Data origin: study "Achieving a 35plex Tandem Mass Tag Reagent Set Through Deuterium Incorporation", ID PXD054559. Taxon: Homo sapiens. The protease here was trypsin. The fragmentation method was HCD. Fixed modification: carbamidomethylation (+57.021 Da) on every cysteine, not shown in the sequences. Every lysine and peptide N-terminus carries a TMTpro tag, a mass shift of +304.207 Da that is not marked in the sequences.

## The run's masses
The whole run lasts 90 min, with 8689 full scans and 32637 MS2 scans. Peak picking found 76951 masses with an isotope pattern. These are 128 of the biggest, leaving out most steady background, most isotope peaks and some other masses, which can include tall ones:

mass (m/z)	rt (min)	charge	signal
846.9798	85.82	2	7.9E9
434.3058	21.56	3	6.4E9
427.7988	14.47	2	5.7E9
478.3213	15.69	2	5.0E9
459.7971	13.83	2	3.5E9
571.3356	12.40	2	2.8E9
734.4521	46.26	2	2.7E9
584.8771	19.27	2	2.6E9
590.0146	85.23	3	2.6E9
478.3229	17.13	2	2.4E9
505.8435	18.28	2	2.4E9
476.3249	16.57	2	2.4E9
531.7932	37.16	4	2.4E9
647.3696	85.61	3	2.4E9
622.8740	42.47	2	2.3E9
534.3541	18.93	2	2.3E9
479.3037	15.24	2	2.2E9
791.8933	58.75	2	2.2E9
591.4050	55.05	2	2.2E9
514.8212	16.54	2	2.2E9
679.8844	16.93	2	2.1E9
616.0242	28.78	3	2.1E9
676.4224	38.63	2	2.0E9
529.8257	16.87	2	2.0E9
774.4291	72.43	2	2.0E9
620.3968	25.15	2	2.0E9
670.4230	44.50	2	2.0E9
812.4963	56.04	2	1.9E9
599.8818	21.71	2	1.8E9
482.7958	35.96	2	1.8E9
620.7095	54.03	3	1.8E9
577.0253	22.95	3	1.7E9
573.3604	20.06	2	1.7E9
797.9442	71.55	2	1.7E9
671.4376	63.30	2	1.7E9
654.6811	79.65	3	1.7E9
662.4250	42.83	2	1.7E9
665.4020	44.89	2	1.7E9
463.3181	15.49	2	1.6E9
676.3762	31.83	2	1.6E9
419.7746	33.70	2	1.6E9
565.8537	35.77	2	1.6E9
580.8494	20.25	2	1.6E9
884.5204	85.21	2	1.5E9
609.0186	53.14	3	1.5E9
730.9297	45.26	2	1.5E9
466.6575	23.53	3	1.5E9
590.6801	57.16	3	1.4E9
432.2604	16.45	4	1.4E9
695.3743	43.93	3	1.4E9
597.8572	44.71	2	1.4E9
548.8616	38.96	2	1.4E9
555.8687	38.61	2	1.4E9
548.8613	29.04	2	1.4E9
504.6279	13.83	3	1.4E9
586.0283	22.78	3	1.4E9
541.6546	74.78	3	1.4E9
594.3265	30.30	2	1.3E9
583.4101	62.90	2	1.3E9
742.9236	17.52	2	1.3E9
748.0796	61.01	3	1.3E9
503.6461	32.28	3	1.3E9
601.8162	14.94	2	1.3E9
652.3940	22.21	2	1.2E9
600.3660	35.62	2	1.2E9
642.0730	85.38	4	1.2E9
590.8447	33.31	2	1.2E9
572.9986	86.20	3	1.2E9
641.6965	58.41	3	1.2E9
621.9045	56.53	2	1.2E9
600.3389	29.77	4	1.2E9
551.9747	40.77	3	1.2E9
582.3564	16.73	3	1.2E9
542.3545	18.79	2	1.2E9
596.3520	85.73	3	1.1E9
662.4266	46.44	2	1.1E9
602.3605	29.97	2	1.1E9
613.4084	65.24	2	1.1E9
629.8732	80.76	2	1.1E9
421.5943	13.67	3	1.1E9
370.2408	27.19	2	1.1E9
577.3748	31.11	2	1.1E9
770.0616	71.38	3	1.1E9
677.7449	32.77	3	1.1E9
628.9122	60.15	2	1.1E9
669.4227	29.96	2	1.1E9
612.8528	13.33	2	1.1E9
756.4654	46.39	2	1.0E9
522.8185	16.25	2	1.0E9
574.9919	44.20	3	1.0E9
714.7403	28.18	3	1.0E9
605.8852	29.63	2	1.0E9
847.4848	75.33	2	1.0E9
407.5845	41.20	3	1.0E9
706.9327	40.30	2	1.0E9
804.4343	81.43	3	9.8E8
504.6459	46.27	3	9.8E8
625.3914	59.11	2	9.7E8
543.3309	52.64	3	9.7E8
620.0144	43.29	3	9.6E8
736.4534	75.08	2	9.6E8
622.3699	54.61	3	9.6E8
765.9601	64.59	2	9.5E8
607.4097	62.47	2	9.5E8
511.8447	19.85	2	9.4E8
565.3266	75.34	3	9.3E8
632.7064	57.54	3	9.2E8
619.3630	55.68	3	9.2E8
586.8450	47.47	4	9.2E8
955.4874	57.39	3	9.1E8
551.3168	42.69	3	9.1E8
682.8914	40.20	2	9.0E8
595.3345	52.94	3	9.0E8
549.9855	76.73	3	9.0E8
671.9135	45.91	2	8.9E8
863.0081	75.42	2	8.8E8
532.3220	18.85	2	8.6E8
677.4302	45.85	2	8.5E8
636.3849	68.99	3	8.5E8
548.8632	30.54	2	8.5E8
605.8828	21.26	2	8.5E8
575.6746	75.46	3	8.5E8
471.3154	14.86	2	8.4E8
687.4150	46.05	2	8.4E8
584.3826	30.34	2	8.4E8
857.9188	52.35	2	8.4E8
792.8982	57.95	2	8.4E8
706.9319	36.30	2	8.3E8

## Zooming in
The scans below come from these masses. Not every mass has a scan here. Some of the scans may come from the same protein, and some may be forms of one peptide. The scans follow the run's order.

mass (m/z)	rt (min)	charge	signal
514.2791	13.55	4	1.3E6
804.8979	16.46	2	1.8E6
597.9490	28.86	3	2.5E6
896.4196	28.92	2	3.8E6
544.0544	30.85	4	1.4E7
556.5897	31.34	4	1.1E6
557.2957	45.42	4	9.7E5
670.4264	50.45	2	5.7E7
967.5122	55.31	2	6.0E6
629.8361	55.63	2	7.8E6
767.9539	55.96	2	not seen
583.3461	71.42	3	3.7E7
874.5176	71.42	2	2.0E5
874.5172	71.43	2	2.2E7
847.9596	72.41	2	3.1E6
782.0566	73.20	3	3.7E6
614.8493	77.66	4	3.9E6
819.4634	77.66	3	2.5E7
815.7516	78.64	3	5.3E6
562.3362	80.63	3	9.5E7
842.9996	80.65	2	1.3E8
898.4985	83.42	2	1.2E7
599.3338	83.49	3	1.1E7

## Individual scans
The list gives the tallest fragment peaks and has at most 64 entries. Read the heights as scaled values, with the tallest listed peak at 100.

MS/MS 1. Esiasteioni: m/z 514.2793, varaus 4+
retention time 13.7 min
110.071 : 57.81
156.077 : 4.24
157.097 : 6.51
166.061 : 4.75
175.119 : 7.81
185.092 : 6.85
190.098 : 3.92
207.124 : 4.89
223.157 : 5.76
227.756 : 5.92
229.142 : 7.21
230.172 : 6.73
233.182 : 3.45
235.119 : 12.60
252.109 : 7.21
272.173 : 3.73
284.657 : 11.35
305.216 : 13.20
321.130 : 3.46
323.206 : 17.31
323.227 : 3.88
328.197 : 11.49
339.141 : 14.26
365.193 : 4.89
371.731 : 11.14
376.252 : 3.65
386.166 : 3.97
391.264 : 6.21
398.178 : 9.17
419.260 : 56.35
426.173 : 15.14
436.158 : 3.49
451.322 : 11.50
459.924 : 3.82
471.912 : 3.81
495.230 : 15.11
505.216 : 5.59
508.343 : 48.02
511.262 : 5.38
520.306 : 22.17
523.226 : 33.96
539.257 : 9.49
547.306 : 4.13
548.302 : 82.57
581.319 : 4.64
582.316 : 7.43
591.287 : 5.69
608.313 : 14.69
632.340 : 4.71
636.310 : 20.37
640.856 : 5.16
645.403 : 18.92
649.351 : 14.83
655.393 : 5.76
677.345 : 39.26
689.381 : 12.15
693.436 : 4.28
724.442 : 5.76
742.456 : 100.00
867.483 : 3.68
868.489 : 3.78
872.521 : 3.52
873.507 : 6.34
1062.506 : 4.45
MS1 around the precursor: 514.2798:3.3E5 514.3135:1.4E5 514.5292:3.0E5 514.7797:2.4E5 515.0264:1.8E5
Fragment matches:
y(1)+ +K 451.322
y(2)+ +G 508.343
y(3)+ +H 645.403
y(3)++ 323.206
y(4)+ +P 742.456
y(4)++ 371.731
y(9)++ 640.856
y(10)++ +P 689.381
y(10)+++ 459.924
b(1)+ +N 419.260
b(2)+ +E 548.302
b(3)+ +E 677.345
b(7)+ 1062.506
y(4)-H2O+ 724.442
y(9)-NH3++ 632.340
b(8)-H2O++ 591.287
a(1)+ 391.264
a(2)+ 520.306
a(3)+ 649.351
internal-PS-CO 157.097
internal-PS 185.092
internal-PH-CO 207.124
internal-PH 235.119
internal-NH 252.109
internal-SNH-H2O 321.130
internal-SNH 339.141
internal-NHI 365.193
internal-PSSN 386.166
internal-SSNH 426.173
internal-PSSNH 523.226
internal-PSSNHI 636.310
immonium H 110.071
intact tag 305.216
Suggested sequence: NEEPSSNHIPHGK
ID confidence: confident, 99%
From: Protein GOLM2 (GOLM2, Q6P4E1)

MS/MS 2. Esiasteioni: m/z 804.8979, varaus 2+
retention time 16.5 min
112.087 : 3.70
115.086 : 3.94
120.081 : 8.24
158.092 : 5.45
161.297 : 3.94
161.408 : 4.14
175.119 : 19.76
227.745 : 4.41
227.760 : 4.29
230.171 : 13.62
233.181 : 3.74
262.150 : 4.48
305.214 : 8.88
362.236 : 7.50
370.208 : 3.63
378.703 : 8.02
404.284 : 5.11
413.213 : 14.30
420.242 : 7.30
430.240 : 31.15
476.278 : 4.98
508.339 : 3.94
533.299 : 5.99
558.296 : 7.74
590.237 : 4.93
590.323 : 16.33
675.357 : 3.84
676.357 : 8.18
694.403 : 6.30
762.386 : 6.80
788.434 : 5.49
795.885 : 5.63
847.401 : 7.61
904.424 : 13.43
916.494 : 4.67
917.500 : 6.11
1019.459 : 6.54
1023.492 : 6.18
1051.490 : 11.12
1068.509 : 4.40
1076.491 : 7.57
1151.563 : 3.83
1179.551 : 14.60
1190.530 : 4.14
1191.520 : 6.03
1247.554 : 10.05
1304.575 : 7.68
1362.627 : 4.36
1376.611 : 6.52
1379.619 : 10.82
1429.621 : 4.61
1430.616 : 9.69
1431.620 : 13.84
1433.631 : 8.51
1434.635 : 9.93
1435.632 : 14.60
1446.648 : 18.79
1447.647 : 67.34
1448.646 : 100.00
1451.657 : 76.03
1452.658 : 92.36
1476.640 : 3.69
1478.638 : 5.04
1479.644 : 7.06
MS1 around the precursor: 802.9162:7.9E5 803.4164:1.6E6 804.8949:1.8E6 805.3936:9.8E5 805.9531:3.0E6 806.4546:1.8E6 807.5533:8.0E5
Fragment matches:
y(1)+ +R 175.119
y(2)+ +S 262.150
y(4)+ +PA 430.240
y(5)+ +Q 558.296
y(7)+ +GF 762.386
y(10)+ +GPC 1076.491
y(12)+ +GG 1190.530
y(13)+ +G 1247.554
b(1)+ +G 362.236
b(3)+ +GG 476.278
b(4)+ +G 533.299
b(5)+ +G 590.323
b(7)+ +PC 847.401
b(8)+ +G 904.424
b(9)+ +F 1051.490
b(10)+ +Q 1179.551
y(1)-NH3+ 158.092
y(4)-NH3+ 413.213
a(9)+ 1023.492
a(10)+ 1151.563
p-H2O++ 795.885
internal-PCGFQ 590.237
immonium R-NH3 112.087
immonium F 120.081
intact tag 305.214
Suggested sequence: GGGGGPCGFQPASR
ID confidence: confident, 99%
From: Transcriptional regulator protein Pur-beta (PURB, Q96QR8)

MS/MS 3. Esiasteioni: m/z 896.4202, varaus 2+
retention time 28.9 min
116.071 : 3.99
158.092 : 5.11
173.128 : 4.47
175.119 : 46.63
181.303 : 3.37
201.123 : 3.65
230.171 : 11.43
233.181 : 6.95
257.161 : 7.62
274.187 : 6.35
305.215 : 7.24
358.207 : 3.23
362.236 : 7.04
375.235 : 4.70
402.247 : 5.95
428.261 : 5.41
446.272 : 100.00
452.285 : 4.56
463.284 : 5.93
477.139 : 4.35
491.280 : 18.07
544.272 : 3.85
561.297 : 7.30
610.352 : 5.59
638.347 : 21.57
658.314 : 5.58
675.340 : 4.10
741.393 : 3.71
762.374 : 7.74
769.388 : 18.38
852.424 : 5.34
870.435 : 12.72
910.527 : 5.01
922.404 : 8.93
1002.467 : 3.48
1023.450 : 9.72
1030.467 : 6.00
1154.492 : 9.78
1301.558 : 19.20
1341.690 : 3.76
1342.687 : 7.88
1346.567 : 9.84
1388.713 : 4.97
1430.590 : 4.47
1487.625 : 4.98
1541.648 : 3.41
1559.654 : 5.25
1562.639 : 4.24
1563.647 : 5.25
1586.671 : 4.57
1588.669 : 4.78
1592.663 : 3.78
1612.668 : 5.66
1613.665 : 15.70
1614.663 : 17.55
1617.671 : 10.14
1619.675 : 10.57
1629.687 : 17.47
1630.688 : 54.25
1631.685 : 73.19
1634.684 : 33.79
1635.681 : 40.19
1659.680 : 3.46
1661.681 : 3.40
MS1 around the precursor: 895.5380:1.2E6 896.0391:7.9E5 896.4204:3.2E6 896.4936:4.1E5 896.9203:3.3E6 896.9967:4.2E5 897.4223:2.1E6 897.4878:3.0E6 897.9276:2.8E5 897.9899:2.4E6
Fragment matches:
y(1)+ +R 175.119
y(2)+ +V 274.187
y(3)+ +T 375.235
y(4)+ +A 446.272
y(5)+ +D 561.297
y(6)+ +N 675.340
y(7)+ +S 762.374
y(8)+ +C 922.404
y(9)+ +T 1023.450
y(10)+ +M 1154.492
y(11)+ +F 1301.558
y(12)+ +E 1430.590
b(1)+ +G 362.236
b(2)+ +E 491.280
b(3)+ +F 638.347
b(4)+ +M 769.388
b(5)+ +T 870.435
b(6)+ +C 1030.467
b(9)+ +SND 1346.567
y(1)-NH3+ 158.092
y(2)-NH3+ 257.161
y(3)-NH3+ 358.207
y(4)-H2O+ 428.261
y(5)-NH3+ 544.272
y(6)-NH3+ 658.314
b(5)-H2O+ 852.424
a(2)+ 463.284
a(3)+ 610.352
a(4)+ 741.393
a(6)+ 1002.467
internal-TV-CO 173.128
internal-TV 201.123
internal-CSND 477.139
intact tag 305.215
Suggested sequence: GEFMTCSNDATVR
ID confidence: confident, 99%
From: WD repeat-containing protein 70 (WDR70, Q9NW82)

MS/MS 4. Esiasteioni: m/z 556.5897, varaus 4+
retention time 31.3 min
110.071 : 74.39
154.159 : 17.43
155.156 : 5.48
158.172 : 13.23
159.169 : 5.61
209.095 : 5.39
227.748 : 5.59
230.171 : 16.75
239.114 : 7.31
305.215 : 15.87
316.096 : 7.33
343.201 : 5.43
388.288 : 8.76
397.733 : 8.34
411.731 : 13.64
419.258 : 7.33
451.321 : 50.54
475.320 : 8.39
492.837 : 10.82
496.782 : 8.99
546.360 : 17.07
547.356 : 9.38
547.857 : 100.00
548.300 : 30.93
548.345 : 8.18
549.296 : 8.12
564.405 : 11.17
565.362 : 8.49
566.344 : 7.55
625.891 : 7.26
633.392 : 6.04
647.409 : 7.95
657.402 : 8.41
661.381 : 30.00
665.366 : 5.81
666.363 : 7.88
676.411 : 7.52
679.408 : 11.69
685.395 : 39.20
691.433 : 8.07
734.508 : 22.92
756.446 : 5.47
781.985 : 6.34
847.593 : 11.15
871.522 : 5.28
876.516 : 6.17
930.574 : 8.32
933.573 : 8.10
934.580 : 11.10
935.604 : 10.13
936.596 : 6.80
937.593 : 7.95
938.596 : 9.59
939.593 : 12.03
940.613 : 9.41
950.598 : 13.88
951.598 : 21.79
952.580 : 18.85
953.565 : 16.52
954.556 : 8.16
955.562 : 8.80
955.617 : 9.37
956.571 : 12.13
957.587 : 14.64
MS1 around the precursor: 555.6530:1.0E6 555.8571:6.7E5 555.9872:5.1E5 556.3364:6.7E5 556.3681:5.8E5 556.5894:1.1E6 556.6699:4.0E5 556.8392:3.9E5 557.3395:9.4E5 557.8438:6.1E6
Fragment matches:
y(1)+ +K 451.321
y(3)++ +TK 492.837
y(5)++ +HE 625.891
y(6)++ +T 676.411
b(1)+ +N 419.258
b(2)+ +E 548.300
b(3)+ +L 661.381
b(5)+ +PL 871.522
b(6)-H2O+ 954.556
a(3)+ 633.392
immonium H 110.071
intact tag 305.215
b(6)-H2O+ isotope 955.562
Suggested sequence: NELPLTHETKK via the M+1 peak
ID confidence: confident, 99%
From: Mucosa-associated lymphoid tissue lymphoma translocation protein 1 (MALT1, Q9UDY8)

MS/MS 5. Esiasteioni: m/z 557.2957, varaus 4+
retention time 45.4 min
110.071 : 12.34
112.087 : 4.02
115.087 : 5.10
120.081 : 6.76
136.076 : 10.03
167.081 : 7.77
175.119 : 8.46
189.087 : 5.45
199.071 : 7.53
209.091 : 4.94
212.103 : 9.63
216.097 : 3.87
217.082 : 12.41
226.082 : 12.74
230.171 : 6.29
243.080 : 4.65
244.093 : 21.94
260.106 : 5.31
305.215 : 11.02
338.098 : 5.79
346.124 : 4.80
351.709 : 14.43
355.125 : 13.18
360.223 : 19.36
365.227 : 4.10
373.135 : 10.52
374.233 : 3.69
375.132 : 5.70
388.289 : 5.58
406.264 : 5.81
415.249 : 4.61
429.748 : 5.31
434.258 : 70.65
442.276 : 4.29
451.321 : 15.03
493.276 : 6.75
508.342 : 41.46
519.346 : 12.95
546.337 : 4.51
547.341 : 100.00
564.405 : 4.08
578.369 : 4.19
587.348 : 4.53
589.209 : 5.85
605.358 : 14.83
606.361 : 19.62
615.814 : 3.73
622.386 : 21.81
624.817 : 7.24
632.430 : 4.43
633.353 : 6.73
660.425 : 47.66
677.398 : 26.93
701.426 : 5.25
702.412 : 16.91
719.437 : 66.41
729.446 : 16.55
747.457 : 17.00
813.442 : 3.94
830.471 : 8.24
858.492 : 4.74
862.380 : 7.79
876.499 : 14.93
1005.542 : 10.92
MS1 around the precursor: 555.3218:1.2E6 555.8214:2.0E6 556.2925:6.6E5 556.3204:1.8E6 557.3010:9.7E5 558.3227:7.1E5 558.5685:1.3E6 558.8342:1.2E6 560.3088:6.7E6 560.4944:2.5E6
Fragment matches:
y(1)+ +K 451.321
y(2)+ +G 508.342
y(3)+ +N 622.386
y(4)+ +P 719.437
y(4)++ 360.223
b(1)+ +E 434.258
b(2)+ +I 547.341
b(3)+ +L 660.425
b(4)+ +S 747.457
b(5)+ +E 876.499
b(6)+ +E 1005.542
y(3)-NH3+ 605.358
y(4)-H2O+ 701.426
y(4)-NH3+ 702.412
y(4)-NH3++ 351.709
y(5)-NH3+ 830.471
b(4)-H2O+ 729.446
b(5)-H2O+ 858.492
a(1)+ 406.264
a(2)+ 519.346
a(3)+ 632.430
internal-SE-CO 189.087
internal-SE-H2O 199.071
internal-PN 212.103
internal-EN-CO 216.097
internal-SE 217.082
internal-EN-H2O 226.082
internal-EN 244.093
internal-MQ 260.106
internal-SEE 346.124
internal-EEN-H2O 355.125
internal-EEN 373.135
internal-NEM 375.132
intact tag 305.215
Suggested sequence: EILSEENEMQPNGK
ID confidence: confident, 99%
From: Long-chain-fatty-acid--CoA ligase 4 (ACSL4, O60488)

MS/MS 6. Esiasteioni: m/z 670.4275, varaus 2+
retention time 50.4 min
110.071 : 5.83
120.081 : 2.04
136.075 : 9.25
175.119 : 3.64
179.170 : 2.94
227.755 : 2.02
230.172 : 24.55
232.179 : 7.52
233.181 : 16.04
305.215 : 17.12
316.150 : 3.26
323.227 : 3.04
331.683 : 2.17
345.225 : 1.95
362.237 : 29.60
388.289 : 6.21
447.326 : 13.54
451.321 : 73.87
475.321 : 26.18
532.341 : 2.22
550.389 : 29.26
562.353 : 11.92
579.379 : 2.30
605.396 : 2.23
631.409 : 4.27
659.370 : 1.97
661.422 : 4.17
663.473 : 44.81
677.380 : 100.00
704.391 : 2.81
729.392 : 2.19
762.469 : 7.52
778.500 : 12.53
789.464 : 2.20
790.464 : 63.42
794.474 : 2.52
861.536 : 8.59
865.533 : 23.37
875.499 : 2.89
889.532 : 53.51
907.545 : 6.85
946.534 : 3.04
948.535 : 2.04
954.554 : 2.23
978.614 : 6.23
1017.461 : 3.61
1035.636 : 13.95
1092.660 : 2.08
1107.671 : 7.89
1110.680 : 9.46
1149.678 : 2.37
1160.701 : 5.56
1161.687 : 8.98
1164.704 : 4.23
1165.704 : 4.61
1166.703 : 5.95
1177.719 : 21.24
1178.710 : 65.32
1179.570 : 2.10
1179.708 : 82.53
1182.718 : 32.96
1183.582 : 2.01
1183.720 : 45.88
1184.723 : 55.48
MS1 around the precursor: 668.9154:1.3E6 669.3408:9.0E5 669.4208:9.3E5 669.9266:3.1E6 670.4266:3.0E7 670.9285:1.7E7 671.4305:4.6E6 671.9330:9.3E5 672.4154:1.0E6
Fragment matches:
y(1)+ +K 451.321
y(2)+ +V 550.389
y(4)+ +VE 778.500
y(5)+ +S 865.533
y(6)+ +L 978.614
b(1)+ +G 362.237
b(2)+ +L 475.321
b(3)+ +S 562.353
b(4)+ +V 661.422
b(5)+ +E 790.464
b(6)+ +V 889.532
a(2)+ 447.326
a(5)+ 762.469
a(6)+ 861.536
internal-SVE 316.150
intact tag 305.215
Suggested sequence: GLSVEVK
ID confidence: doubtful, 35%
Runners-up: IGSVEVK (doubtful, 25%); LGSVEVK (doubtful, 15%); another sequence or form (doubtful, 25%)

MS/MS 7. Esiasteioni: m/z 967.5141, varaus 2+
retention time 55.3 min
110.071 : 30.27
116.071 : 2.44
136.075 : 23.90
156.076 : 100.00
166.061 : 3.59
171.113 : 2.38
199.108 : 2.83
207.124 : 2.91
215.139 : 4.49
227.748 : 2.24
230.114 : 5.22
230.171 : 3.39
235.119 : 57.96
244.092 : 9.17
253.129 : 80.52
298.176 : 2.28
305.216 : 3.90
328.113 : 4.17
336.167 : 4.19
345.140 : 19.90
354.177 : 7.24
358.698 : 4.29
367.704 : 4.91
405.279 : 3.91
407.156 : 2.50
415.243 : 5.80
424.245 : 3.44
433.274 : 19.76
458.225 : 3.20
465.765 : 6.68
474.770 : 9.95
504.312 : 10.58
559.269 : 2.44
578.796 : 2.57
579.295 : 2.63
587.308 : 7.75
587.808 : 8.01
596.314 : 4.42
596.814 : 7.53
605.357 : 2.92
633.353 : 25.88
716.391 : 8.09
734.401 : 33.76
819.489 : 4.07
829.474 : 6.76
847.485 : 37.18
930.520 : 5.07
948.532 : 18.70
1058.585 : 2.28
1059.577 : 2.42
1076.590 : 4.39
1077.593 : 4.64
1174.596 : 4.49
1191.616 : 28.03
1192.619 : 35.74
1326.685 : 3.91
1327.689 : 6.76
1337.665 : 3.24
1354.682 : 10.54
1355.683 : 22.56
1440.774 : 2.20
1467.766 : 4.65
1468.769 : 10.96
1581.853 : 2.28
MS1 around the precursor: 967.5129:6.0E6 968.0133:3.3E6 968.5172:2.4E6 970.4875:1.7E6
Fragment matches:
y(1)+ +H 156.076
y(2)+ +P 253.129
y(3)+ +T 354.177
b(1)+ +Q 433.274
b(2)+ +A 504.312
b(3)+ +E 633.353
b(4)+ +T 734.401
b(5)+ +L 847.485
b(6)+ +T 948.532
b(7)+ +Q 1076.590
b(8)+ +D 1191.616
b(9)+ +Y 1354.682
b(10)+ +I 1467.766
y(2)-H2O+ 235.119
y(3)-H2O+ 336.167
b(4)-H2O+ 716.391
b(5)-H2O+ 829.474
b(6)-H2O+ 930.520
b(7)-H2O+ 1058.585
b(8)-NH3+ 1174.596
b(9)-NH3+ 1337.665
a(1)+ 405.279
a(3)+ 605.357
a(5)+ 819.489
a(9)+ 1326.685
internal-TP-CO 171.113
internal-TP 199.108
internal-TL 215.139
internal-TQ 230.114
internal-QD 244.092
internal-TQD 345.140
internal-QDY 407.156
internal-LTQD 458.225
immonium H 110.071
immonium Y 136.075
intact tag 305.216
b(7)+ isotope 1077.593
b(8)+ isotope 1192.619
Suggested sequence: QAETLTQDYIITPH
ID confidence: confident, 99%
From: WD repeat-containing protein 70 (WDR70, Q9NW82)

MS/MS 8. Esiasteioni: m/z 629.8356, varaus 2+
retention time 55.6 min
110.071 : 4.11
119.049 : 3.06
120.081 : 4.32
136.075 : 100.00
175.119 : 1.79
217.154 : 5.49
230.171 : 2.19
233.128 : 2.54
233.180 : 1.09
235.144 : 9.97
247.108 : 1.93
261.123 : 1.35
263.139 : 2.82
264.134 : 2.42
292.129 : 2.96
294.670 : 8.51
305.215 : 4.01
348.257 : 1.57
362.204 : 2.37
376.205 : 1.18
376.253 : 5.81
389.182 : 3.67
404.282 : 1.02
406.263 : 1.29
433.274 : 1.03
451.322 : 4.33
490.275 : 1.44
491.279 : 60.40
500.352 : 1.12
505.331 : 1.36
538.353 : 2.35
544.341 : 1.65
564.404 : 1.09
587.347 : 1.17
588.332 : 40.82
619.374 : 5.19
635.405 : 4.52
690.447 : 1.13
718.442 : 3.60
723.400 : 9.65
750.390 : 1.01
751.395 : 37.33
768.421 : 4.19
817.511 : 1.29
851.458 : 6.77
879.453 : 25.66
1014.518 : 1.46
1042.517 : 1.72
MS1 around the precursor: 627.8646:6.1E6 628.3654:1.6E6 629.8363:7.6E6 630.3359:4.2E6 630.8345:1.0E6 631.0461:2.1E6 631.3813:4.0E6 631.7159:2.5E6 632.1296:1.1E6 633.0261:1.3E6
Fragment matches:
y(2)+ +VV 217.154
b(1)+ +A 376.253
b(2)+ +D 491.279
b(3)+ +P 588.332
b(4)+ +Y 751.395
b(5)+ +Q 879.453
b(6)+ +Y 1042.517
a(1)+ 348.257
a(4)+ 723.400
a(5)+ 851.458
a(6)+ 1014.518
internal-PY-CO 233.128
internal-YV-CO 235.144
internal-PY 261.123
internal-YV 263.139
internal-YQ-CO 264.134
internal-YQ 292.129
internal-PYQ 389.182
immonium Y 136.075
intact tag 305.215
Suggested sequence: ADPYQYVV
ID confidence: confident, 98%
From: Palmitoyltransferase ZDHHC3 (ZDHHC3, Q9NYG2)

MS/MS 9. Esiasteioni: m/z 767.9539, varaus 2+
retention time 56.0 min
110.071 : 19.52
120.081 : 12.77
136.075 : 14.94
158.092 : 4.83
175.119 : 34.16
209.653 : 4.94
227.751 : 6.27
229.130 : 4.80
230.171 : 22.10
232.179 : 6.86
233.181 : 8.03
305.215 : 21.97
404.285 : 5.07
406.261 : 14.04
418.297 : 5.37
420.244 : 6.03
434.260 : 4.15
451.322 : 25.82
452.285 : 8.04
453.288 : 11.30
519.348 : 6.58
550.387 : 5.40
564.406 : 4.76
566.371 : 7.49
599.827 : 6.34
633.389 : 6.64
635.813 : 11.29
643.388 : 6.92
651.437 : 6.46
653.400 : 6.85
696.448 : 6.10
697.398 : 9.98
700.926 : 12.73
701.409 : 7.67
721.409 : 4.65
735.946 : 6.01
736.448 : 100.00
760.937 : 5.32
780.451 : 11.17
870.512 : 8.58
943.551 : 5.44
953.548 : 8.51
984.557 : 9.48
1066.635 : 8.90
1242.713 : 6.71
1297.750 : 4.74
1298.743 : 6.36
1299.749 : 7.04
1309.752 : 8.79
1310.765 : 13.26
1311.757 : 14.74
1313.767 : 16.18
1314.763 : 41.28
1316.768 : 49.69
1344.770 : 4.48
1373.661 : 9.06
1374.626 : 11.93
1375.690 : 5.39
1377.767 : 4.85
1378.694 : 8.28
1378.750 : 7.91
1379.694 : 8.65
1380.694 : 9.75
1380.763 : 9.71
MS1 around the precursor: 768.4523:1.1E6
Fragment matches:
y(1)+ +K 451.322
y(2)+ +L 564.406
b(1)+ +D 420.244
b(4)+ +SIT 721.409
immonium Y 136.075
intact tag 305.215
Suggested sequence: DSITSYLK
ID confidence: fairly confident, 90%
From: Ankyrin-3 (ANK3, Q12955)

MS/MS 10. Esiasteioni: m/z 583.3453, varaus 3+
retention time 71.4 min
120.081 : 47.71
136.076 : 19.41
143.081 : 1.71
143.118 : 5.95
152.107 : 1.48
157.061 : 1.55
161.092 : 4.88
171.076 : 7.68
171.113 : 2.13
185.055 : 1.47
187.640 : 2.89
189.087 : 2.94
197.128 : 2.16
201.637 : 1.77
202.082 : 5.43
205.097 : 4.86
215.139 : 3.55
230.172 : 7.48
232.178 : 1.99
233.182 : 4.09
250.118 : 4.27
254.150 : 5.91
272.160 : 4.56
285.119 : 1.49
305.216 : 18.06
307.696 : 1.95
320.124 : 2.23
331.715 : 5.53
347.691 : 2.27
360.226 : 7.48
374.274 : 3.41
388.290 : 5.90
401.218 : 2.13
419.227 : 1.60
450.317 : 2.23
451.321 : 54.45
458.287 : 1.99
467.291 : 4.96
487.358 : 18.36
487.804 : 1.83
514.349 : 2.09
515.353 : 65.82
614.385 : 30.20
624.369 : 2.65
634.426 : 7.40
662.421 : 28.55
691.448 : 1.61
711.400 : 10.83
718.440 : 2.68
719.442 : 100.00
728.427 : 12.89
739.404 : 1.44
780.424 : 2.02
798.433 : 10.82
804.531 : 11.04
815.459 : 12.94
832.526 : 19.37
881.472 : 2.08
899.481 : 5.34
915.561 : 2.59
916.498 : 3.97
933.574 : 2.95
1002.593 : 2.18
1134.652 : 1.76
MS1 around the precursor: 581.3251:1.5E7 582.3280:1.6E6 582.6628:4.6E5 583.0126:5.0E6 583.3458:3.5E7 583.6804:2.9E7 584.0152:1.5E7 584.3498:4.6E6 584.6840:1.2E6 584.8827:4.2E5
Fragment matches:
y(1)+ +K 451.321
y(2)+ +Y 614.385
y(2)++ 307.696
y(3)+ +N 728.427
y(4)+ +S 815.459
b(2)+ +PI 515.353
b(3)+ +F 662.421
b(4)+ +G 719.442
b(5)+ +L 832.526
b(6)+ +T 933.574
b(8)+ +SN 1134.652
y(3)-NH3+ 711.400
y(4)-NH3+ 798.433
y(5)-NH3+ 899.481
b(6)-H2O+ 915.561
b(7)-H2O+ 1002.593
a(1)+ 374.274
a(2)+ 487.358
a(3)+ 634.426
a(4)+ 691.448
a(5)+ 804.531
internal-GL-CO 143.118
internal-TS-CO 161.092
internal-TS-H2O 171.076
internal-GL 171.113
internal-TS 189.087
internal-LT-H2O 197.128
internal-SN 202.082
internal-FG 205.097
internal-LT 215.139
internal-GLT-H2O 254.150
internal-GLT 272.160
internal-FGLT 419.227
immonium F 120.081
immonium Y 136.076
intact tag 305.216
Suggested sequence: PIFGLTSNYK
ID confidence: confident, 99%
From: Protein IWS1 homolog (IWS1, Q96ST2)

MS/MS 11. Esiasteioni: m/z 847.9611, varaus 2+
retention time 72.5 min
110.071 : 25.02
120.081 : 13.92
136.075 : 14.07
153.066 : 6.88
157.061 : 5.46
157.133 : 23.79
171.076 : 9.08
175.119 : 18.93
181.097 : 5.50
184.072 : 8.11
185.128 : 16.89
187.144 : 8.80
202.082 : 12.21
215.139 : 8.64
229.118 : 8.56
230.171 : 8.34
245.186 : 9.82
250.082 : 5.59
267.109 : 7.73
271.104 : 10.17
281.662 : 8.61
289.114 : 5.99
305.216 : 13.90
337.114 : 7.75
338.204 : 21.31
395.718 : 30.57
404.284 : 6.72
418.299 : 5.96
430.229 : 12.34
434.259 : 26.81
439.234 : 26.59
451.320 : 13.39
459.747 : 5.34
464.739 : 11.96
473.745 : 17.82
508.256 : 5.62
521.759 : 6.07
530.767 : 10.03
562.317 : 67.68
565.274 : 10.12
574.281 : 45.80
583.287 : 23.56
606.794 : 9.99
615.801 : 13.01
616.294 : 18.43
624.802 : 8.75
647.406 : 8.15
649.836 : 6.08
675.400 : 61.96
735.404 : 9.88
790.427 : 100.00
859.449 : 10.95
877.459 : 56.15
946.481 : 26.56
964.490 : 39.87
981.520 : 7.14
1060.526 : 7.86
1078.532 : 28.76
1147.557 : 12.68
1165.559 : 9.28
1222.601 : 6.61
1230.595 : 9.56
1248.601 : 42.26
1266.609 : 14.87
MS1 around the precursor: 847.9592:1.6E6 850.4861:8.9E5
Fragment matches:
y(2)+ +IL 245.186
b(1)+ +E 434.259
b(2)+ +Q 562.317
b(3)+ +L 675.400
b(4)+ +D 790.427
b(5)+ +S 877.459
b(6)+ +S 964.490
b(7)+ +N 1078.532
b(8)+ +S 1165.559
b(9)+ +T 1266.609
b(5)-H2O+ 859.449
b(6)-H2O+ 946.481
b(7)-H2O+ 1060.526
b(8)-H2O+ 1147.557
b(9)-H2O+ 1248.601
a(3)+ 647.406
internal-IA-CO 157.133
internal-SN-H2O 184.072
internal-IA 185.128
internal-TI-CO 187.144
internal-SN 202.082
internal-TI 215.139
internal-LD 229.118
internal-SSN-H2O 271.104
internal-SSN 289.114
intact tag 305.216
Suggested sequence: EQLDSSNSTIAIL
ID confidence: confident, 99%
From: General vesicular transport factor p115 (USO1, O60763)

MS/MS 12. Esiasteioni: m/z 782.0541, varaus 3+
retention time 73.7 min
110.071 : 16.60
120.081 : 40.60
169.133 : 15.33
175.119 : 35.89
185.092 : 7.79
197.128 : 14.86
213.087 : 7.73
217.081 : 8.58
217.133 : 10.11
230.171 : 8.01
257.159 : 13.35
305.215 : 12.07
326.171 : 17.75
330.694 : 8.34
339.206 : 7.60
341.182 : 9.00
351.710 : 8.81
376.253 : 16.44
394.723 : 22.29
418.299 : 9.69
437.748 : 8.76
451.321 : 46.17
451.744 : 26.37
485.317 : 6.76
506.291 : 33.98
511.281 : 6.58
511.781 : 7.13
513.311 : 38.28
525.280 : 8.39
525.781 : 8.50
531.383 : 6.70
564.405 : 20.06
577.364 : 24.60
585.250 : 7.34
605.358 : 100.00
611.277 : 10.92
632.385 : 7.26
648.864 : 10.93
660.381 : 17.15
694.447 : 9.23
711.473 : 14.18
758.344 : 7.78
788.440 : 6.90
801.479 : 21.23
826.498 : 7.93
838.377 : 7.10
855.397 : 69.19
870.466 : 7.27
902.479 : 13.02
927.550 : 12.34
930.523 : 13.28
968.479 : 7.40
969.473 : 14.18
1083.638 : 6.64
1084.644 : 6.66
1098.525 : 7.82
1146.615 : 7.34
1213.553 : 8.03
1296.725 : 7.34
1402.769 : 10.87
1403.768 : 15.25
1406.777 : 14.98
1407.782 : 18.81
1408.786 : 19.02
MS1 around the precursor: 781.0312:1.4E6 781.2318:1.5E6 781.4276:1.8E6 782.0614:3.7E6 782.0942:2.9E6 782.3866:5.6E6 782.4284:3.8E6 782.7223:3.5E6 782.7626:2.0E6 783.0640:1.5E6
Fragment matches:
y(1)+ +R 175.119
y(5)+ 611.277
y(6)+ +F 758.344
y(7)+ +P 855.397
y(8)+ +I 968.479
b(2)+ +SN 506.291
b(3)+ +V 605.358
b(5)+ +PV 801.479
b(6)+ +E 930.523
y(7)-NH3+ 838.377
a(3)+ 577.364
internal-PVE 326.171
immonium F 120.081
intact tag 305.215
Suggested sequence: SNVPVETTDEIPFSFSDR
ID confidence: fairly confident, 90%
From: Mucosa-associated lymphoid tissue lymphoma translocation protein 1 (MALT1, Q9UDY8)

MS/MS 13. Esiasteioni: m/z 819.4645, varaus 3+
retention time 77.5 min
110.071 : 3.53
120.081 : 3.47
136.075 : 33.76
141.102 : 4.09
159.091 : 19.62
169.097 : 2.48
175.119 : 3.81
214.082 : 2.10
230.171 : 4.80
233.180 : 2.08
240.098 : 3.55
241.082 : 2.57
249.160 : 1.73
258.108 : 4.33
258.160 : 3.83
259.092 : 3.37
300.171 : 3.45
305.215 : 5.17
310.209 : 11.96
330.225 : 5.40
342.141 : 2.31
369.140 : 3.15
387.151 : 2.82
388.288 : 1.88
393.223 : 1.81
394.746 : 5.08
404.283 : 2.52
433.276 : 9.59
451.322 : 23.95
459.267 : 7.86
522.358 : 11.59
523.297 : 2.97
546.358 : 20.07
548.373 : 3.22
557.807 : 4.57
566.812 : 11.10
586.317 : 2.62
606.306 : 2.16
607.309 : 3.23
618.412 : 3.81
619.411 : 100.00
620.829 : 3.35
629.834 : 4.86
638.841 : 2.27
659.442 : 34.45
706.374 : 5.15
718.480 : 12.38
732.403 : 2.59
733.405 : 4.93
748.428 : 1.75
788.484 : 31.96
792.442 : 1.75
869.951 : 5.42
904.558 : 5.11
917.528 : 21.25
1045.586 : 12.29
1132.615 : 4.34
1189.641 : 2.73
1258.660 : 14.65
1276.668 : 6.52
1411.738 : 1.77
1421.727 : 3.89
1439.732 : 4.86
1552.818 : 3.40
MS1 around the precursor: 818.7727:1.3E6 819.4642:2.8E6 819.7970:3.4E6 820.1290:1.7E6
Fragment matches:
y(1)+ +K 451.322
y(2)+ +A 522.358
y(3)+ +P 619.411
y(3)++ 310.209
y(4)+ +V 718.480
y(5)+ +W 904.558
b(1)+ +Q 433.276
b(2)+ +I 546.358
b(3)+ +I 659.442
b(4)+ +E 788.484
b(5)+ +E 917.528
b(6)+ +Q 1045.586
b(7)+ +S 1132.615
b(8)+ +G 1189.641
b(9)+ +S 1276.668
b(10)+ +Y 1439.732
b(11)+ +I 1552.818
b(9)-H2O+ 1258.660
b(10)-H2O+ 1421.727
a(10)+ 1411.738
internal-PA-CO 141.102
internal-PA 169.097
internal-EQ-H2O 240.098
internal-EE-H2O 241.082
internal-EQ 258.108
internal-EE 259.092
internal-IW 300.171
internal-EEQ-H2O 369.140
internal-EEQ 387.151
immonium Y 136.075
immonium W 159.091
intact tag 305.215
Suggested sequence: QIIEEQSGSYIWVPAK
ID confidence: confident, 99%
From: Disks large homolog 1 (DLG1, Q12959)

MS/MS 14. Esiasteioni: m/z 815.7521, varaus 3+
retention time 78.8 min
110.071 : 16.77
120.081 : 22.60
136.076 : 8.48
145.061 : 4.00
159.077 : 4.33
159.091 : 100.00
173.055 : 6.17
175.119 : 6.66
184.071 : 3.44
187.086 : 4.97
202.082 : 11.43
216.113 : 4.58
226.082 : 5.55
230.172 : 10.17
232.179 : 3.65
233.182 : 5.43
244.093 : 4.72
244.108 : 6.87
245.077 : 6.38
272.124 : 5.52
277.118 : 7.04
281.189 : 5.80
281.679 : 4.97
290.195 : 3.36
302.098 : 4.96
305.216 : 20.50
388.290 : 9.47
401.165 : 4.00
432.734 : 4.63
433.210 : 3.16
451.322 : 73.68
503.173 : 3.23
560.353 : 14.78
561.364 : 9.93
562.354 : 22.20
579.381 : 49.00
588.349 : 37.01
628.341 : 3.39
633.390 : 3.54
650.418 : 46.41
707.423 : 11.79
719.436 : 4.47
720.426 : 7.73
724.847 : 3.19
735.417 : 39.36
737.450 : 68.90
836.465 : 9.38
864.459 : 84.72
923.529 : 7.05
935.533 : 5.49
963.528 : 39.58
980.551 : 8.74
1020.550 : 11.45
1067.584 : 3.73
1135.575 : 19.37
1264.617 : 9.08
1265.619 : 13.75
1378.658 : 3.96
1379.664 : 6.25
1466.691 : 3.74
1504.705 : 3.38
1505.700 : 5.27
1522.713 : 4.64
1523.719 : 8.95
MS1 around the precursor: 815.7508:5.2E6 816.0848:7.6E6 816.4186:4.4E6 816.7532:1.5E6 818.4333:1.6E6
Fragment matches:
y(1)+ +K 451.322
y(2)+ +Q 579.381
y(2)++ 290.195
y(3)+ +A 650.418
y(4)+ +S 737.450
y(5)+ +W 923.529
y(6)+ +G 980.551
y(7)+ +S 1067.584
b(2)+ +PW 588.349
b(3)+ +F 735.417
b(4)+ +E 864.459
b(5)+ +V 963.528
b(6)+ +G 1020.550
b(7)+ +D 1135.575
b(8)+ +E 1264.617
b(9)+ +N 1378.658
b(11)+ +SG 1522.713
y(2)-NH3+ 562.354
y(2)-NH3++ 281.679
y(3)-NH3+ 633.390
y(4)-H2O+ 719.436
y(4)-NH3+ 720.426
b(11)-H2O+ 1504.705
b(11)-NH3+ 1505.700
a(2)+ 560.353
a(3)+ 707.423
a(4)+ 836.465
a(5)+ 935.533
internal-SG 145.061
internal-SA 159.077
internal-GD 173.055
internal-NS-H2O 184.071
internal-NS 202.082
internal-GW-CO 216.113
internal-EN-H2O 226.082
internal-EN 244.093
internal-GW 244.108
internal-DE 245.077
internal-VGD 272.124
internal-FE 277.118
internal-GDE 302.098
internal-EVGD 401.165
internal-FEVG 433.210
immonium F 120.081
immonium W 159.091
intact tag 305.216
b(8)+ isotope 1265.619
b(9)+ isotope 1379.664
Suggested sequence: PWFEVGDENSGWSAQK
ID confidence: confident, 99%
From: General vesicular transport factor p115 (USO1, O60763)

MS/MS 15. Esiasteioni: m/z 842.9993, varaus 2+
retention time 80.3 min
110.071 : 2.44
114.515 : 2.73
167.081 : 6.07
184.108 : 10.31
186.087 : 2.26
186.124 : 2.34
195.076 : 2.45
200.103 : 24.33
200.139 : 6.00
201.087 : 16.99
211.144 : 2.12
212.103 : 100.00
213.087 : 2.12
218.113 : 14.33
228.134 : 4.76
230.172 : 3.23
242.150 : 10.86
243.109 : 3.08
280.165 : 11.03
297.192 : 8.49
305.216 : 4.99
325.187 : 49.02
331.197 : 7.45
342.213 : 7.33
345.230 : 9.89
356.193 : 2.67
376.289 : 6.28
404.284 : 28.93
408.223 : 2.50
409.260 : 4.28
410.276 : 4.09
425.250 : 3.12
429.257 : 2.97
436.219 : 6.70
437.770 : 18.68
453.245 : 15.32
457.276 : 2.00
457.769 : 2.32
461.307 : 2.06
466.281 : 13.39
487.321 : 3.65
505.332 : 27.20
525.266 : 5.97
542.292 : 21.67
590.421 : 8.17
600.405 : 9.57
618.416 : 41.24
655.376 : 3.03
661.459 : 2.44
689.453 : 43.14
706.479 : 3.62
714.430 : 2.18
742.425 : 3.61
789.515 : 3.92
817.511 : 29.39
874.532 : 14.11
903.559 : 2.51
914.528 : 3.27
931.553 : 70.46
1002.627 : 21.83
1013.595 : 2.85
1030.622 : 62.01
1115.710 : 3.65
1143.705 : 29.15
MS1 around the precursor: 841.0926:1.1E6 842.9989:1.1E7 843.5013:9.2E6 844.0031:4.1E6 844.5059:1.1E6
Fragment matches:
y(2)+ +QA 218.113
y(3)+ +I 331.197
y(5)+ +PN 542.292
y(6)+ +L 655.376
b(1)+ +V 404.284
b(2)+ +T 505.332
b(3)+ +I 618.416
b(4)+ +A 689.453
b(5)+ +Q 817.511
b(6)+ +G 874.532
b(7)+ +G 931.553
b(8)+ +V 1030.622
b(9)+ +L 1143.705
y(2)-H2O+ 200.103
y(2)-NH3+ 201.087
y(5)-NH3+ 525.266
b(2)-H2O+ 487.321
b(3)-H2O+ 600.405
b(7)-NH3+ 914.528
b(8)-NH3+ 1013.595
a(1)+ 376.289
a(3)+ 590.421
a(4)+ 661.459
a(5)+ 789.515
a(7)+ 903.559
a(8)+ 1002.627
a(9)+ 1115.710
internal-PN-CO 184.108
internal-QG 186.087
internal-NI-CO 200.139
internal-LP 211.144
internal-PN 212.103
internal-NI 228.134
internal-IQ 242.150
internal-QGG 243.109
internal-LPN 325.187
internal-NIQ 356.193
internal-PNIQ 453.245
intact tag 305.216
Suggested sequence: VTIAQGGVLPNIQA
ID confidence: confident, 99%
From: Histone H2A type 1-C (H2AC6, Q93077) (or a close relative)

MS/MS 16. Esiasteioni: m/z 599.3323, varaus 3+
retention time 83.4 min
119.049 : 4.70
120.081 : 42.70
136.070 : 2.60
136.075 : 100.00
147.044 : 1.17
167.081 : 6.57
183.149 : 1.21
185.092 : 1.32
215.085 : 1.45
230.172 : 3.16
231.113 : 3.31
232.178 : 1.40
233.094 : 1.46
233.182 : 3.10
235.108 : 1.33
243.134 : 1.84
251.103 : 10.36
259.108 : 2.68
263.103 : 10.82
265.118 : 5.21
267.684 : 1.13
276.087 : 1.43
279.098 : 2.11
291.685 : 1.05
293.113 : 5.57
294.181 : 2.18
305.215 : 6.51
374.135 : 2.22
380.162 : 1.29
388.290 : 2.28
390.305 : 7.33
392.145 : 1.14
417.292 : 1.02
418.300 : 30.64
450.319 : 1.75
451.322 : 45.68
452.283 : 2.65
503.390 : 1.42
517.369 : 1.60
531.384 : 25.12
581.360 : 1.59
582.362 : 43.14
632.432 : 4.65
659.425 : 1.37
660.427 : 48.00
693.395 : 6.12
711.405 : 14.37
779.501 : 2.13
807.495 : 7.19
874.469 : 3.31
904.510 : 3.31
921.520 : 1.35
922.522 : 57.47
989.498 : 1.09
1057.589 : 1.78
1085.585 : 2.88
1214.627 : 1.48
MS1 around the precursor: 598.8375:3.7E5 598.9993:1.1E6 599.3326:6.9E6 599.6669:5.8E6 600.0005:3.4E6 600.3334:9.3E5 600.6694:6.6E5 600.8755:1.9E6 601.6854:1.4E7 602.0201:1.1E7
Fragment matches:
y(1)+ +K 451.322
y(2)+ +M 582.362
y(2)++ 291.685
y(3)+ +E 711.405
y(4)+ +Y 874.469
y(5)+ +D 989.498
b(1)+ +I 418.300
b(2)+ +L 531.384
b(3)+ +E 660.427
b(4)+ +F 807.495
b(5)+ +D 922.522
b(6)+ +Y 1085.585
b(7)+ +E 1214.627
y(3)-H2O+ 693.395
b(5)-H2O+ 904.510
a(1)+ 390.305
a(2)+ 503.390
a(3)+ 632.432
a(4)+ 779.501
a(6)+ 1057.589
internal-FD-CO 235.108
internal-LE 243.134
internal-DY-CO 251.103
internal-FD 263.103
internal-YE-CO 265.118
internal-DY 279.098
internal-YE 293.113
internal-EFD-H2O 374.135
internal-EFD 392.145
immonium F 120.081
immonium Y 136.075
intact tag 305.215
Suggested sequence: ILEFDYEMK
ID confidence: confident, 99%
From: Sister chromatid cohesion protein DCC1 (DSCC1, Q9BVC3)

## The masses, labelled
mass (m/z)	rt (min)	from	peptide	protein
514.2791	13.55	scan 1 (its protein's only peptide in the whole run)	NEEPSSNHIPHGK	GOLM2 (rests on one peptide)
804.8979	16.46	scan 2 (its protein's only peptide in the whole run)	GGGGGPCGFQPASR	PURB (rests on one peptide)
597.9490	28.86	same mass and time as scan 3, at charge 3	GEFMTCSNDATVR	WDR70
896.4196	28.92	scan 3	GEFMTCSNDATVR	WDR70
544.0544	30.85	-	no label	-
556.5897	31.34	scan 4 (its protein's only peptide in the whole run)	NELPLTHETKK via the M+1 peak	MALT1 (rests on one peptide)
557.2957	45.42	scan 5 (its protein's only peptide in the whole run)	EILSEENEMQPNGK	ACSL4 (rests on one peptide)
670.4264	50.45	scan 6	GLSVEVK (only a guess)	-
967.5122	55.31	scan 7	QAETLTQDYIITPH	WDR70
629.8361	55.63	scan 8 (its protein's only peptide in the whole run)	ADPYQYVV	ZDHHC3 (rests on one peptide)
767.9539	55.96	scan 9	DSITSYLK	ANK3
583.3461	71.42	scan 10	PIFGLTSNYK	IWS1
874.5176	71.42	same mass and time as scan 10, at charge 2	PIFGLTSNYK	IWS1
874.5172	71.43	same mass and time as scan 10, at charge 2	PIFGLTSNYK	IWS1
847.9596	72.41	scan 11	EQLDSSNSTIAIL	USO1
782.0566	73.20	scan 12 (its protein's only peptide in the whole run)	SNVPVETTDEIPFSFSDR	MALT1 (rests on one peptide)
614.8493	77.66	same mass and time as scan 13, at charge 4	QIIEEQSGSYIWVPAK	DLG1
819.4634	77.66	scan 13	QIIEEQSGSYIWVPAK	DLG1
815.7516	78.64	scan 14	PWFEVGDENSGWSAQK	USO1
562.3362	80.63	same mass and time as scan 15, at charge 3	VTIAQGGVLPNIQA	H2AC6 (or a close relative)
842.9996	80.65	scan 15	VTIAQGGVLPNIQA	H2AC6 (or a close relative)
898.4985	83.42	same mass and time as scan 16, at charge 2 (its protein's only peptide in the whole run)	ILEFDYEMK	DSCC1 (rests on one peptide)
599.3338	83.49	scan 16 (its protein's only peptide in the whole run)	ILEFDYEMK	DSCC1 (rests on one peptide)

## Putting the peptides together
- Scans 3 and 7: 2 peptides of WD repeat-containing protein 70 (WDR70, Q9NW82). These scans cover residues 297-309 and 521-534 of its 654 residues.
- Scans 4 and 12: 2 peptides of Mucosa-associated lymphoid tissue lymphoma translocation protein 1 (MALT1, Q9UDY8). These scans cover residues 263-273 and 801-818 of its 824 residues.
- Scans 11 and 14: 2 peptides of General vesicular transport factor p115 (USO1, O60763). These scans cover residues 261-276 and 876-888 of its 962 residues.